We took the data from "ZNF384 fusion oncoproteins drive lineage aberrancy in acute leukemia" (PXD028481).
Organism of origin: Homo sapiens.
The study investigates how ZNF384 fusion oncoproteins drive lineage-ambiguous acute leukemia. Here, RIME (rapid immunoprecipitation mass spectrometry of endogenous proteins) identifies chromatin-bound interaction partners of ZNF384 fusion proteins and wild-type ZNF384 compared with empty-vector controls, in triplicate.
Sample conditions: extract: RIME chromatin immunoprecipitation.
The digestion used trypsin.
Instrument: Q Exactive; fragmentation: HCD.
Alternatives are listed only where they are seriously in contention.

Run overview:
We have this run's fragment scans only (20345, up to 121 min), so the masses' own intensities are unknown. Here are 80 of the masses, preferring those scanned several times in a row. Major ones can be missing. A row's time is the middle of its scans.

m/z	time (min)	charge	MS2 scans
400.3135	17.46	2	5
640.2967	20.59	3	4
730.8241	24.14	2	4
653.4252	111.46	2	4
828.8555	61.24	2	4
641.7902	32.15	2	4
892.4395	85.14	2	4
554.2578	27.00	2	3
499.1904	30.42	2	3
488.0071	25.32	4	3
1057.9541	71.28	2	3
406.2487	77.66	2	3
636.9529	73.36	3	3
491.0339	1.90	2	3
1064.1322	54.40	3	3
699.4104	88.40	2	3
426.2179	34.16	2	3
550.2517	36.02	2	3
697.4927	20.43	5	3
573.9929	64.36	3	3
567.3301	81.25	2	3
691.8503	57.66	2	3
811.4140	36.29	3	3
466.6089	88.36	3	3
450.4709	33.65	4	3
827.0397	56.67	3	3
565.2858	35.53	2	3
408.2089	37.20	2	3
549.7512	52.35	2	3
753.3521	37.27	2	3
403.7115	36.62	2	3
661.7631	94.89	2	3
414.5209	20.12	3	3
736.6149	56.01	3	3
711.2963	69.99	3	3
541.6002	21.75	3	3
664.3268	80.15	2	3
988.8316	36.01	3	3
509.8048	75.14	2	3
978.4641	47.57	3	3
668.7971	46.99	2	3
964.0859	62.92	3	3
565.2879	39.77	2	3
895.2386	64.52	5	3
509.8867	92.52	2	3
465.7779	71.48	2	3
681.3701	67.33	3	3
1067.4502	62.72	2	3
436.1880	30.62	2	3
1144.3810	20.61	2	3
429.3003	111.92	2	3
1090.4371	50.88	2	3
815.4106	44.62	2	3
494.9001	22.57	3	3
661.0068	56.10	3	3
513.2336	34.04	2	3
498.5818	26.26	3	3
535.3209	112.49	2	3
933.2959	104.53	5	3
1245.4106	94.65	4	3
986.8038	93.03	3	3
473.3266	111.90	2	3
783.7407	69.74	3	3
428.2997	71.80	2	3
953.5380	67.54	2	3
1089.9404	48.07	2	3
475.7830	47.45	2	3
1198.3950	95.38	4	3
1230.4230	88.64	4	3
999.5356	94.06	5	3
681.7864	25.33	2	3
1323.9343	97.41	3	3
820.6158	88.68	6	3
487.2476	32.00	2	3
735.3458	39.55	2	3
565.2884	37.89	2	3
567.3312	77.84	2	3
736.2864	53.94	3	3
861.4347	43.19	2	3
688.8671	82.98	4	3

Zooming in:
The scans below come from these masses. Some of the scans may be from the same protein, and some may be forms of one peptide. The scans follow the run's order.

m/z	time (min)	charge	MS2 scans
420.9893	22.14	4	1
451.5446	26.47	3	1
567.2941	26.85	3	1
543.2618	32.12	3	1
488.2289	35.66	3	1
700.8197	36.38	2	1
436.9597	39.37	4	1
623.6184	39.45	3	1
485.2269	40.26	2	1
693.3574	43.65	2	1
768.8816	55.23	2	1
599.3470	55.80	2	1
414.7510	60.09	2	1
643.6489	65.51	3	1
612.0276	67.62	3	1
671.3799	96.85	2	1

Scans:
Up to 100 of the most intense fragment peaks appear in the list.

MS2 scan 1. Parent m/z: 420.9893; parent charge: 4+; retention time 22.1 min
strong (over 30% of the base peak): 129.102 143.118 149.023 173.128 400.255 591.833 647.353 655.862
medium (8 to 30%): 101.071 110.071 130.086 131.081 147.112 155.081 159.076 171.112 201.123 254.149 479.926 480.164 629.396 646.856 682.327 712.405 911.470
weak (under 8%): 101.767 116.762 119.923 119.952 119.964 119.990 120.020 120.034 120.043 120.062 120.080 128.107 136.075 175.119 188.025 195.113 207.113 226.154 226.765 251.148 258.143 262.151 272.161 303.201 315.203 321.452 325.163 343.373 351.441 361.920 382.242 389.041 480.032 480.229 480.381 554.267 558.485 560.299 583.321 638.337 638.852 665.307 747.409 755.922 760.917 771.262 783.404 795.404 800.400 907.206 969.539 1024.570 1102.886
Best candidate: VASIQGRPQDTKPGVK (confidence 0.99)
Annotation: 147.112 is y1, 303.201 is y3, 400.255 is y4, 629.396 is y6, 315.203 is y6(2+), 969.539 is y9, 591.833 is y11(2+), 655.862 is y12(2+), 755.922 is y14(2+), 171.112 is b2, 258.143 is b3, 712.405 is b7, 129.102 is y1-H2O, 130.086 is y1-NH3, 382.242 is y4-H2O, 583.321 is y11-NH3(2+), 646.856 is y12-H2O(2+), 647.353 is y12-NH3(2+), 747.409 is y14-NH3(2+), 143.118 is a2, 131.081 is internal AS-CO, 155.081 is internal PG, 159.076 is internal AS, 173.128 is internal SI-CO, 201.123 is internal SI, 226.154 is internal KP, 254.149 is internal PGV, 272.161 is internal ASI, 101.071 is imm(Q)

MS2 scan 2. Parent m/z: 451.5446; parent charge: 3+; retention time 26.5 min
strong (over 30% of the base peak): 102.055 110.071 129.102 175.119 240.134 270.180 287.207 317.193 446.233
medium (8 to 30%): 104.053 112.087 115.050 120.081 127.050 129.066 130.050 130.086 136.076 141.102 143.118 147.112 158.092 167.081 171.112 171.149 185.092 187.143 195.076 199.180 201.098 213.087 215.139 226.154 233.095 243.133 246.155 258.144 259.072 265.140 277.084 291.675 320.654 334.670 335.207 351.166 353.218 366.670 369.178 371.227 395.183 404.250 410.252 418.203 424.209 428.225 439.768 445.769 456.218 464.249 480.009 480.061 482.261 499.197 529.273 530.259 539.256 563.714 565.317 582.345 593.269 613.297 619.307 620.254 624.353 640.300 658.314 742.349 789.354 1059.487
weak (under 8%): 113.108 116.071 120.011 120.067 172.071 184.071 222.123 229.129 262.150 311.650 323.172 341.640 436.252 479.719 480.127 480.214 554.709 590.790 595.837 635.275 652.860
Best candidate: EKLEMEM[Oxidation]EAAR (confidence 0.99)
Annotation: 175.119 is y1, 246.155 is y2, 317.193 is y3, 446.233 is y4, 593.269 is y5, 258.144 is b2, 371.227 is b3, 158.092 is y1-NH3, 229.129 is y2-NH3, 428.225 is y4-H2O, 529.273 is y5-CH4SO, 658.314 is y6-CH4SO, 789.354 is y7-CH4SO, 240.134 is b2-H2O, 353.218 is b3-H2O, 482.261 is b4-H2O, 613.297 is b5-H2O, 742.349 is b6-H2O, 102.055 is a1, 104.053 is imm(M), 112.087 is imm(R-NH3)

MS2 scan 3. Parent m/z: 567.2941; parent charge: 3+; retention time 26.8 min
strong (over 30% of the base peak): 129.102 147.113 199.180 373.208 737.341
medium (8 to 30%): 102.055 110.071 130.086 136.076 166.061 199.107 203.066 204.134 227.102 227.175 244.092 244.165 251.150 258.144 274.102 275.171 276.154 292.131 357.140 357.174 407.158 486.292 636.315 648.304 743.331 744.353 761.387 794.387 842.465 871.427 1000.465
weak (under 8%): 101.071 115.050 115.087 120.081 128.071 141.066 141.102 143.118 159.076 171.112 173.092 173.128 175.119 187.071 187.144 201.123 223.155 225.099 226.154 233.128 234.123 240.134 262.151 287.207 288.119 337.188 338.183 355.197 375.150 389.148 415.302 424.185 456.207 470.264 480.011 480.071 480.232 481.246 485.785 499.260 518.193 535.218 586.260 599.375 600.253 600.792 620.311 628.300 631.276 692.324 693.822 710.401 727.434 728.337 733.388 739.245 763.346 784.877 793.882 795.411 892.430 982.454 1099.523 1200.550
Best candidate: LLSDATVEKDESHAGK (confidence 0.90)
Annotation: 147.113 is y1, 204.134 is y2, 275.171 is y3, 499.260 is y5, 628.300 is y6, 743.331 is y7, 871.427 is y8, 1000.465 is y9, 1099.523 is y10, 600.792 is y11(2+), 636.315 is y12(2+), 693.822 is y13(2+), 737.341 is y14(2+), 793.882 is y15(2+), 227.175 is b2, 129.102 is y1-H2O, 130.086 is y1-NH3, 258.144 is y3-NH3, 481.246 is y5-H2O, 982.454 is y9-H2O, 728.337 is y14-H2O(2+), 784.877 is y15-H2O(2+), 470.264 is b9-H2O(2+), 199.180 is a2, 274.102 is internal SDA, 288.119 is internal DAT, 375.150 is internal SDAT, 102.055 is imm(E), 110.071 is imm(H), 794.387 is y15(2+) 13C

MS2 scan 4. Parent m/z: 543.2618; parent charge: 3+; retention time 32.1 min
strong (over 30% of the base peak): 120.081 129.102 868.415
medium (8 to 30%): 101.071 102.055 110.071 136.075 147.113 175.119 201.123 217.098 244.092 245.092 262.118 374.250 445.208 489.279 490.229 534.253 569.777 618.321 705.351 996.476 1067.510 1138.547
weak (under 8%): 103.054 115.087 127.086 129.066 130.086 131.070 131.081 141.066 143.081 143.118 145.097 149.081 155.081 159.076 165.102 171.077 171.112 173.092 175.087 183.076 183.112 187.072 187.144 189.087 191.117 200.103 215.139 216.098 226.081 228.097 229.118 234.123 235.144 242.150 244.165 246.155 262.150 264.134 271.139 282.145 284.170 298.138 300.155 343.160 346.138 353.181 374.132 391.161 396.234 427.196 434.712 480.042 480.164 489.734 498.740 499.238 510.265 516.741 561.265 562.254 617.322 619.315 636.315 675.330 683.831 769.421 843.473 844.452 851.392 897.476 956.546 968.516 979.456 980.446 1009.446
Best candidate: FNEVAAQYSEDKAR (confidence 0.99)
Annotation: 175.119 is y1, 246.155 is y2, 374.250 is y3, 489.279 is y4, 618.321 is y5, 705.351 is y6, 353.181 is y6(2+), 868.415 is y7, 434.712 is y7(2+), 996.476 is y8, 498.740 is y8(2+), 1067.510 is y9, 1138.547 is y10, 569.777 is y10(2+), 619.315 is y11(2+), 683.831 is y12(2+), 262.118 is b2, 391.161 is b3, 490.229 is b4, 561.265 is b5, 851.392 is y7-NH3, 489.734 is y8-H2O(2+), 245.092 is b2-NH3, 374.132 is b3-NH3, 234.123 is a2, 115.087 is internal AA-CO, 143.081 is internal AA, 143.118 is internal VA-CO, 171.112 is internal VA, 200.103 is internal AQ, 201.123 is internal EV-CO, 216.098 is internal NE-CO, 226.081 is internal NE-H2O, 229.118 is internal EV, 242.150 is internal VAA, 244.092 is internal NE, 271.139 is internal AAQ, 282.145 is internal EVA-H2O, 300.155 is internal EVA, 343.160 is internal NEV, 101.071 is imm(Q), 102.055 is imm(E), 120.081 is imm(F), 136.075 is imm(Y), 499.238 is y8(2+) 13C

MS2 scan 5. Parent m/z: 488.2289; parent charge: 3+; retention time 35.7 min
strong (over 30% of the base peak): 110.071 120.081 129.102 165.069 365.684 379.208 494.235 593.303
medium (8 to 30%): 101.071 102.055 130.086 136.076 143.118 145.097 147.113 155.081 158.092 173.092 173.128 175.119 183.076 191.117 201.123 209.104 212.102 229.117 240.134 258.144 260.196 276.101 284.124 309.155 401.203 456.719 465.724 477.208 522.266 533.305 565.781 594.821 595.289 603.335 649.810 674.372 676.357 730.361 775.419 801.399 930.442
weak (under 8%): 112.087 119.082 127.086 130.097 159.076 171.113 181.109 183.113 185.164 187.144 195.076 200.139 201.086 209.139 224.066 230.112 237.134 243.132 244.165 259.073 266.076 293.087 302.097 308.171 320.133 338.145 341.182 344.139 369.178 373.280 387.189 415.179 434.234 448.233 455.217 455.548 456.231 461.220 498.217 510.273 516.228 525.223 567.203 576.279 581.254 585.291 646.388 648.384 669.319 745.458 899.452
Best candidate: M[Oxidation]QGSLEAHVN[Deamidated]GFR (confidence 0.99)
Annotation: 175.119 is y1, 379.208 is y3, 494.235 is y4, 593.303 is y5, 730.361 is y6, 365.684 is y6(2+), 801.399 is y7, 401.203 is y7(2+), 930.442 is y8, 465.724 is y8(2+), 522.266 is y9(2+), 565.781 is y10(2+), 276.101 is b2, 158.092 is y1-NH3, 477.208 is y4-NH3, 576.279 is y5-NH3, 456.719 is y8-H2O(2+), 585.291 is y11-H2O(2+), 649.810 is y12-NH3(2+), 212.102 is b2-CH4SO, 259.073 is b2-NH3, 669.319 is b7-CH4SO, 173.092 is internal EA-CO, 173.128 is internal SL-CO, 181.109 is internal AH-CO, 183.076 is internal EA-H2O, 183.113 is internal SL-H2O, 201.086 is internal EA, 201.123 is internal SL, 209.104 is internal AH, 209.139 is internal HV-CO, 237.134 is internal HV, 240.134 is internal GSL-H2O, 243.132 is internal LE, 258.144 is internal GSL, 308.171 is internal AHV, 320.133 is internal EAH-H2O, 338.145 is internal EAH, 387.189 is internal GSLE, 101.071 is imm(Q), 102.055 is imm(E), 110.071 is imm(H), 112.087 is imm(R-NH3), 120.081 is imm(F)

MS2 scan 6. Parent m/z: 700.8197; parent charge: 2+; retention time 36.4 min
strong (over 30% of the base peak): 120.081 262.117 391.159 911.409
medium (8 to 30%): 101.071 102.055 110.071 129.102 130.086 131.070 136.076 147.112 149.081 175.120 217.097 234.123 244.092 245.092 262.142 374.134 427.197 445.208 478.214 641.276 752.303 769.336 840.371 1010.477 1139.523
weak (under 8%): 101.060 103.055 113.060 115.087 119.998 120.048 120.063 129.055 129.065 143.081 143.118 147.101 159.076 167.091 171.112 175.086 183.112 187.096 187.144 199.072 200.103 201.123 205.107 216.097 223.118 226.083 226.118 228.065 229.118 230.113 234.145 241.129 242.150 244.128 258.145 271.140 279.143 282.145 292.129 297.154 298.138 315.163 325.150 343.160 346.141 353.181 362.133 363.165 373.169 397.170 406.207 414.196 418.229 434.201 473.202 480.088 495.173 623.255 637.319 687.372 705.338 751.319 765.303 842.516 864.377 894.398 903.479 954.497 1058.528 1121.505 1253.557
Against scan 4, the neutral mass is about 227.14 Da lighter. The peaks in common include scan 4's b2 and b3. Moved by the same mass: scan 4's y3 to 147.112 (y1 here), y4 to 262.142 (y2 here), y6 to 478.214 (y4 here), y7 to 641.276 (y5 here), y8 to 769.336 (y6 here).
Best candidate: FNEVAAQYSEDK (confidence 0.99)
Annotation: 147.112 is y1, 262.142 is y2, 478.214 is y4, 641.276 is y5, 769.336 is y6, 840.371 is y7, 911.409 is y8, 1139.523 is y10, 1253.557 is y11, 262.117 is b2, 391.159 is b3, 129.102 is y1-H2O, 130.086 is y1-NH3, 244.128 is y2-H2O, 373.169 is y3-H2O, 751.319 is y6-H2O, 752.303 is y6-NH3, 245.092 is b2-NH3, 374.134 is b3-NH3, 473.202 is b4-NH3, 234.123 is a2, 363.165 is a3, 115.087 is internal AA-CO, 143.081 is internal AA, 143.118 is internal VA-CO, 171.112 is internal VA, 200.103 is internal AQ, 201.123 is internal EV-CO, 216.097 is internal NE-CO, 226.083 is internal NE-H2O, 229.118 is internal EV, 242.150 is internal VAA, 244.092 is internal NE, 271.140 is internal AAQ, 292.129 is internal QY, 325.150 is internal NEV-H2O, 343.160 is internal NEV, 414.196 is internal NEVA, 434.201 is internal AAQY, 495.173 is internal YSED, 101.071 is imm(Q), 102.055 is imm(E), 120.081 is imm(F), 136.076 is imm(Y)

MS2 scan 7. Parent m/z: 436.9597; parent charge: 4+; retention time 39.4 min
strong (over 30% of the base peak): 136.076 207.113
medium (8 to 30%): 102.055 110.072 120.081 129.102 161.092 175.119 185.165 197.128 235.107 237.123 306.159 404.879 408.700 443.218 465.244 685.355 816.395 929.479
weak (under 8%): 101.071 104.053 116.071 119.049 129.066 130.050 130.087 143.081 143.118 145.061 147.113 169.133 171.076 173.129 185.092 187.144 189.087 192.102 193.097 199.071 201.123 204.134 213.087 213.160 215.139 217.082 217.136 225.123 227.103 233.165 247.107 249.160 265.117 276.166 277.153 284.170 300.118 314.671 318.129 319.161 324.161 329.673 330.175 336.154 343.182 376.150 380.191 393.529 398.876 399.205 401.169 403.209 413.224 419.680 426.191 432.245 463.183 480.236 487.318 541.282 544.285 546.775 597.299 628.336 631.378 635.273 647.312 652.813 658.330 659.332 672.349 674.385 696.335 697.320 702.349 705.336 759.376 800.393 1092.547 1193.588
Best candidate: AQAATWANDGLDAEPSK (confidence 0.90)
Annotation: 147.113 is y1, 759.376 is y7, 380.191 is y7(2+), 816.395 is y8, 408.700 is y8(2+), 443.218 is b5, 130.087 is y1-NH3, 324.161 is b4-H2O, 426.191 is b5-NH3

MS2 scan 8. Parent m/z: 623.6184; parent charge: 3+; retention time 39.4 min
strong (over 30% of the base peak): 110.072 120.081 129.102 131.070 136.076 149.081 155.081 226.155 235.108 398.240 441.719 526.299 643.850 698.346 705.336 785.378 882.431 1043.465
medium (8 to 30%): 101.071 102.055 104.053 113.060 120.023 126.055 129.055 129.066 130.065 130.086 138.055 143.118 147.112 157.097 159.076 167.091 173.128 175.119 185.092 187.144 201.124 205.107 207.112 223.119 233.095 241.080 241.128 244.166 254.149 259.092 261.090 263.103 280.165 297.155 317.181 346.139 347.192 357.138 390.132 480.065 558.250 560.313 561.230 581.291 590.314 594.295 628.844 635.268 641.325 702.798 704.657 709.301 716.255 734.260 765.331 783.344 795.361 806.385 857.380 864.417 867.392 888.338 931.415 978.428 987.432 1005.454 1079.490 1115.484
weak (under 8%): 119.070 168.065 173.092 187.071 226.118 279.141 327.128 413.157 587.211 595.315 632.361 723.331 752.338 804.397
Best candidate: MEEESGAPGVPSGN[Deamidated]GAPGPK (confidence 0.99)
Annotation: 147.112 is y1, 244.166 is y2, 398.240 is y4, 526.299 is y6, 641.325 is y7, 698.346 is y8, 785.378 is y9, 882.431 is y10, 441.719 is y10(2+), 261.090 is b2, 390.132 is b3, 734.260 is b7, 888.338 is b9, 129.102 is y1-H2O, 130.086 is y1-NH3, 226.155 is y2-H2O, 864.417 is y10-H2O, 716.255 is b7-H2O, 233.095 is a2, 226.118 is internal GAP, 254.149 is internal PGV, 357.138 is internal PSGN[Deamidated], 102.055 is imm(E), 104.053 is imm(M)

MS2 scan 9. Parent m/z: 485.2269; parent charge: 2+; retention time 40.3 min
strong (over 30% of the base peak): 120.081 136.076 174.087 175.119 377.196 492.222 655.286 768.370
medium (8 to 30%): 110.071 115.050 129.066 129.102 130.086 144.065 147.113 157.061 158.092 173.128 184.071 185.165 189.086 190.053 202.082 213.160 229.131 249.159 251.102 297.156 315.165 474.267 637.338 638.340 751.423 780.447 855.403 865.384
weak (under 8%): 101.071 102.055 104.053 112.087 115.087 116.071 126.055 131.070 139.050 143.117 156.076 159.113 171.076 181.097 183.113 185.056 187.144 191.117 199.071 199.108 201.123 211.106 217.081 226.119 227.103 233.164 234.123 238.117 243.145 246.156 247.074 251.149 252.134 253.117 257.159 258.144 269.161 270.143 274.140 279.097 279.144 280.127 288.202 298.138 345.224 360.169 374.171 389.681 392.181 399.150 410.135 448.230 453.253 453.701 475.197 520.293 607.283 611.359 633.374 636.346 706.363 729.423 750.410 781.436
Best candidate: NSLYDMAR (confidence 0.99)
Annotation: 175.119 is y1, 246.156 is y2, 377.196 is y3, 492.222 is y4, 655.286 is y5, 768.370 is y6, 855.403 is y7, 202.082 is b2, 315.165 is b3, 158.092 is y1-NH3, 229.131 is y2-NH3, 360.169 is y3-NH3, 475.197 is y4-NH3, 184.071 is b2-H2O, 185.056 is b2-NH3, 297.156 is b3-H2O, 298.138 is b3-NH3, 174.087 is a2, 173.128 is internal SL-CO, 183.113 is internal SL-H2O, 201.123 is internal SL, 247.074 is internal DM, 251.102 is internal YD-CO, 279.097 is internal YD, 392.181 is internal LYD, 410.135 is internal YDM, 104.053 is imm(M), 112.087 is imm(R-NH3), 136.076 is imm(Y)

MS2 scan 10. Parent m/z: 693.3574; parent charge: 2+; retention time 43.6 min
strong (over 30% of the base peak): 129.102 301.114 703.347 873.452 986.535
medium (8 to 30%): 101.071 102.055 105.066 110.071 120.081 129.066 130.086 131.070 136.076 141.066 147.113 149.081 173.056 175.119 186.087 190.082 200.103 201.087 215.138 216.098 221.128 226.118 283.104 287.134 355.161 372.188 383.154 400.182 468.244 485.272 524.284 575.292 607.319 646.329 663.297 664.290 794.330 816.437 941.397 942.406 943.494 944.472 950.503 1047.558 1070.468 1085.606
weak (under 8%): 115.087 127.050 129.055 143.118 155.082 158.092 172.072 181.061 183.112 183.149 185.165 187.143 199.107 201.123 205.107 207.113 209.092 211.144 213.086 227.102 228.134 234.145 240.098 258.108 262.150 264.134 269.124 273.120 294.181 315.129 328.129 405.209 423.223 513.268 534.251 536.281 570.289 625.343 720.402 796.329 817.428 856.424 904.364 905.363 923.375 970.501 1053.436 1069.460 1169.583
Best candidate: N[Deamidated]GQVIGIGAGQQSR (confidence 0.98)
Annotation: 175.119 is y1, 262.150 is y2, 575.292 is y5, 646.329 is y6, 703.347 is y7, 816.437 is y8, 873.452 is y9, 986.535 is y10, 1085.606 is y11, 173.056 is b2, 301.114 is b3, 400.182 is b4, 513.268 is b5, 570.289 is b6, 158.092 is y1-NH3, 856.424 is y9-NH3, 283.104 is b3-H2O, 383.154 is b4-NH3, 273.120 is a3, 372.188 is a4, 485.272 is a5, 186.087 is internal GAG, 228.134 is internal GIG, 101.071 is imm(Q)

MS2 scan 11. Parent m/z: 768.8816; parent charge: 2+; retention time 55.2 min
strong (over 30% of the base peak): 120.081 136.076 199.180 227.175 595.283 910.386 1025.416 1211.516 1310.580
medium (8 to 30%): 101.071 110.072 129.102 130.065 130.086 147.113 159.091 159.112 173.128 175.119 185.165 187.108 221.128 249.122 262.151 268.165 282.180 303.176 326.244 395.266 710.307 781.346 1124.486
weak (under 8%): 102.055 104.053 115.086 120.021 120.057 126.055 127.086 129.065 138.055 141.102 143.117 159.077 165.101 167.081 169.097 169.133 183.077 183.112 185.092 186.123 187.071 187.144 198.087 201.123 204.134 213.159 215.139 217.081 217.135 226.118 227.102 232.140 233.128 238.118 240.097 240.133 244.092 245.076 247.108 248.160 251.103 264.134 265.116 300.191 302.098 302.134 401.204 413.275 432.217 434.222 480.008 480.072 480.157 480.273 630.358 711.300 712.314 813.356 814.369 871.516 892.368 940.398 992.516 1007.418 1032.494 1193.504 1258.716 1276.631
Best candidate: LLVSVDEADYEAGR (confidence 0.99)
Annotation: 175.119 is y1, 232.140 is y2, 303.176 is y3, 432.217 is y4, 595.283 is y5, 710.307 is y6, 781.346 is y7, 910.386 is y8, 1025.416 is y9, 1124.486 is y10, 1211.516 is y11, 1310.580 is y12, 227.175 is b2, 326.244 is b3, 413.275 is b4, 892.368 is y8-H2O, 1193.504 is y11-H2O, 395.266 is b4-H2O, 199.180 is a2, 101.071 is internal AG-CO, 129.065 is internal AG, 159.077 is internal AD-CO, 159.112 is internal VS-CO, 169.097 is internal VS-H2O, 185.165 is internal LV-CO, 187.071 is internal AD, 187.108 is internal VS, 213.159 is internal LV, 217.081 is internal DE-CO, 245.076 is internal DE, 282.180 is internal LVS-H2O, 300.191 is internal LVS, 302.134 is internal SVD, 401.204 is internal VSVD, 102.055 is imm(E), 136.076 is imm(Y)

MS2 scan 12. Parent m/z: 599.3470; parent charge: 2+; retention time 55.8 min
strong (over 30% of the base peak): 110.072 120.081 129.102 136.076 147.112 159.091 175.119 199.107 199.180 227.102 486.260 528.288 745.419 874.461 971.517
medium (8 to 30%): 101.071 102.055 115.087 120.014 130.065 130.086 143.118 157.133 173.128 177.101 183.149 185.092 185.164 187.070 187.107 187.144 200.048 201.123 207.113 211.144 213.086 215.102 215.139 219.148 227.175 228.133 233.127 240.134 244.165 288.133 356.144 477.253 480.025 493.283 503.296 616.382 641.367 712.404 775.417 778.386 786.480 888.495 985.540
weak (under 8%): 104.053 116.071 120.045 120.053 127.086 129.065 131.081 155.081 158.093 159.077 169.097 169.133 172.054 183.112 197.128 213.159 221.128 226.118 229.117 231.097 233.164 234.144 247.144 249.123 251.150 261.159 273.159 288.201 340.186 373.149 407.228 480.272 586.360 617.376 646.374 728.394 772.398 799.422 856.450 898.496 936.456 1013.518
Best candidate: ILPEEITNLR (confidence 0.99)
Annotation: 175.119 is y1, 288.201 is y2, 503.296 is y4, 616.382 is y5, 745.419 is y6, 874.461 is y7, 971.517 is y8, 486.260 is y8(2+), 227.175 is b2, 158.093 is y1-NH3, 728.394 is y6-NH3, 856.450 is y7-H2O, 477.253 is y8-H2O(2+), 199.180 is a2, 340.186 is internal LPE, 356.144 is internal PEE, 102.055 is imm(E)

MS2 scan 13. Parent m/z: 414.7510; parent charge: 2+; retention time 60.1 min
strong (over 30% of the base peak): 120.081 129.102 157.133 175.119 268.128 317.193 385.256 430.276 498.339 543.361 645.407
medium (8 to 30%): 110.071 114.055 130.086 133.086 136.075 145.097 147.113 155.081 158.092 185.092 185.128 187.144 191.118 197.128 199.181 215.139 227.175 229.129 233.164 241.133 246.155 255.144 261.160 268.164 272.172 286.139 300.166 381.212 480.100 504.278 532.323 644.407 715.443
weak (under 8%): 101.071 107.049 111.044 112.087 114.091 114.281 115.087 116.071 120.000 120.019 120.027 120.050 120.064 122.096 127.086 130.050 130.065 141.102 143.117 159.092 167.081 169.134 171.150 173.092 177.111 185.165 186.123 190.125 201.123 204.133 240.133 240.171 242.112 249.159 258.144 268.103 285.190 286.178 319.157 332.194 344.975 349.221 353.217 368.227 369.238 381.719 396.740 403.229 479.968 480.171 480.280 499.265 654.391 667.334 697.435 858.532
Best candidate: [Acetyl]-AATLLAAR (confidence 0.99)
Annotation: 175.119 is y1, 246.155 is y2, 317.193 is y3, 430.276 is y4, 543.361 is y5, 644.407 is y6, 715.443 is y7, 114.055 is b1, 185.092 is b2, 286.139 is b3, 158.092 is y1-NH3, 229.129 is y2-NH3, 300.166 is y3-NH3, 697.435 is y7-H2O, 349.221 is y7-H2O(2+), 167.081 is b2-H2O, 268.128 is b3-H2O, 381.212 is b4-H2O, 258.144 is a3, 268.164 is internal ATL-H2O, 286.178 is internal ATL, 112.087 is imm(R-NH3)

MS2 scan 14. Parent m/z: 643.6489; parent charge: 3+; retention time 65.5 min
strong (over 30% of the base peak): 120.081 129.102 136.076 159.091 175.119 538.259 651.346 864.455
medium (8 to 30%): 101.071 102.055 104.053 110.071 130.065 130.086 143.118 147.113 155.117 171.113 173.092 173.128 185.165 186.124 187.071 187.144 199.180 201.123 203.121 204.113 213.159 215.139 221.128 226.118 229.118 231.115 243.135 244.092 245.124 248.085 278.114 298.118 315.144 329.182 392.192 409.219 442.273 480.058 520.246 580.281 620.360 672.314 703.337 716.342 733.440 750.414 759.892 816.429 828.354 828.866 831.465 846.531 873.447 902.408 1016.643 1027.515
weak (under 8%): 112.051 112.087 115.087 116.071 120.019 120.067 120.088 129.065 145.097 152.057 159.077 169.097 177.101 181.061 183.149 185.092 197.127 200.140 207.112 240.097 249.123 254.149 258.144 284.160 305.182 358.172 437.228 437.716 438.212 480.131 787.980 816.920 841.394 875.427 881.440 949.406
Best candidate: VMNKDQWYNVLEFSR (confidence 0.99)
Annotation: 175.119 is y1, 409.219 is y3, 538.259 is y4, 651.346 is y5, 750.414 is y6, 864.455 is y7, 1027.515 is y8, 231.115 is b2, 716.342 is b6, 902.408 is b7, 245.124 is y2-NH3, 392.192 is y3-NH3, 520.246 is y4-H2O, 841.394 is y13-NH3(2+), 203.121 is a2, 358.172 is internal NKD, 101.071 is imm(Q), 102.055 is imm(E), 104.053 is imm(M), 112.087 is imm(R-NH3), 120.081 is imm(F), 136.076 is imm(Y), 159.091 is imm(W)

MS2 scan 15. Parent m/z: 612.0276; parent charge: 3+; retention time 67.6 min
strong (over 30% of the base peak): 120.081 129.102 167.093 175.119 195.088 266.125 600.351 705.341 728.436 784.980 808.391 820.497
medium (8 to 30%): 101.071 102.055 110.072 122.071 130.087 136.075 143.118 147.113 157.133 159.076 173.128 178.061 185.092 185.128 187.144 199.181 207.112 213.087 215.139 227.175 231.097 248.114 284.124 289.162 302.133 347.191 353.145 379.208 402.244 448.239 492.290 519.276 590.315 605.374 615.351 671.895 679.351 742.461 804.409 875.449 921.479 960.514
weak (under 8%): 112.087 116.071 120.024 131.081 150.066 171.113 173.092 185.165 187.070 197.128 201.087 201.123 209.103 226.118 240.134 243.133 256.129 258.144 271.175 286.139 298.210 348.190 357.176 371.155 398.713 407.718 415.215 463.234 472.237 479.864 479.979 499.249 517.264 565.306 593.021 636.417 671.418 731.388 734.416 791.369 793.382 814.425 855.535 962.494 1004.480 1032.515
Best candidate: GHALLILRPEELGFLR (confidence 0.99)
Annotation: 175.119 is y1, 734.416 is y6, 960.514 is y8, 728.436 is y12(2+), 784.980 is y13(2+), 820.497 is y14(2+), 593.021 is y15(3+), 195.088 is b2, 266.125 is b3, 379.208 is b4, 492.290 is b5, 605.374 is b6, 615.351 is b11(2+), 671.895 is b12(2+), 271.175 is y2-NH3, 248.114 is b3-H2O, 167.093 is a2, 298.210 is internal ALL, 102.055 is imm(E), 110.072 is imm(H), 112.087 is imm(R-NH3), 120.081 is imm(F)
Probable second peptide in the scan: TLKGETTTEAVDAATAEK [z=3] - 147.113 is y1, 215.139 is b2, 347.191 is y3, 448.239 is y4, 519.276 is y5, 590.315 is y6, 705.341 is y7, 731.388 is b7, 804.409 is y8, 875.449 is y9, 1032.515 is b10

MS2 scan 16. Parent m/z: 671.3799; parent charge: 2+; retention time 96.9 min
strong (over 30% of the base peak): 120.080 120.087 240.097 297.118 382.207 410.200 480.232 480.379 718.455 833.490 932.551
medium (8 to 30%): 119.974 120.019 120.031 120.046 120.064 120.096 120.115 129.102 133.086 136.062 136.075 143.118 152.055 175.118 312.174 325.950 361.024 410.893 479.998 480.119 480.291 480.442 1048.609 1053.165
Best candidate: [Gln->pyro-Glu]-QQGLVDGLFLLR (confidence 0.99)
Annotation: 175.118 is y1, 718.455 is y6, 833.490 is y7, 932.551 is y8, 240.097 is b2, 297.118 is b3, 410.200 is b4, 382.207 is a4, 120.080 is imm(F)

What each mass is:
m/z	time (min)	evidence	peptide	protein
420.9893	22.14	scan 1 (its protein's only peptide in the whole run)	VASIQGRPQDTKPGVK	RBM33 (rests on one peptide)
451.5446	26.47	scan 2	EKLEMEM[Oxidation]EAAR	NONO
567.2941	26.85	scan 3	LLSDATVEKDESHAGK	FAM50A
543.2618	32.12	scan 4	FNEVAAQYSEDKAR	PIN4
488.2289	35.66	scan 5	M[Oxidation]QGSLEAHVN[Deamidated]GFR	SUPT16H
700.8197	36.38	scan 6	FNEVAAQYSEDK	PIN4
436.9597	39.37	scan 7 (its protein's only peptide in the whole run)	AQAATWANDGLDAEPSK	RBM19 (rests on one peptide)
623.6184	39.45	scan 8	MEEESGAPGVPSGN[Deamidated]GAPGPK	HNRNPM
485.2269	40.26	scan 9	NSLYDMAR	RBM4 (or a close relative)
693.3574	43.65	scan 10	N[Deamidated]GQVIGIGAGQQSR	ATIC
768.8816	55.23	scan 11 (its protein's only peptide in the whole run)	LLVSVDEADYEAGR	DEDD2 (rests on one peptide)
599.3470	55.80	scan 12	ILPEEITNLR	LRRC40
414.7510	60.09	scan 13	[Acetyl]-AATLLAAR	PSMB6
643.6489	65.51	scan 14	VMNKDQWYNVLEFSR	DCUN1D5
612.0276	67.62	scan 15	GHALLILRPEELGFLR	DDX18
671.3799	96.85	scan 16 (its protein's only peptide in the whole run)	[Gln->pyro-Glu]-QQGLVDGLFLLR	GRB10 (rests on one peptide)

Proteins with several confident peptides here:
- Scans 4 and 6: 2 peptides of Peptidyl-prolyl cis-trans isomerase NIMA-interacting 4 (PIN4, Q9Y237). These scans cover residues 64-77 of its 131 residues.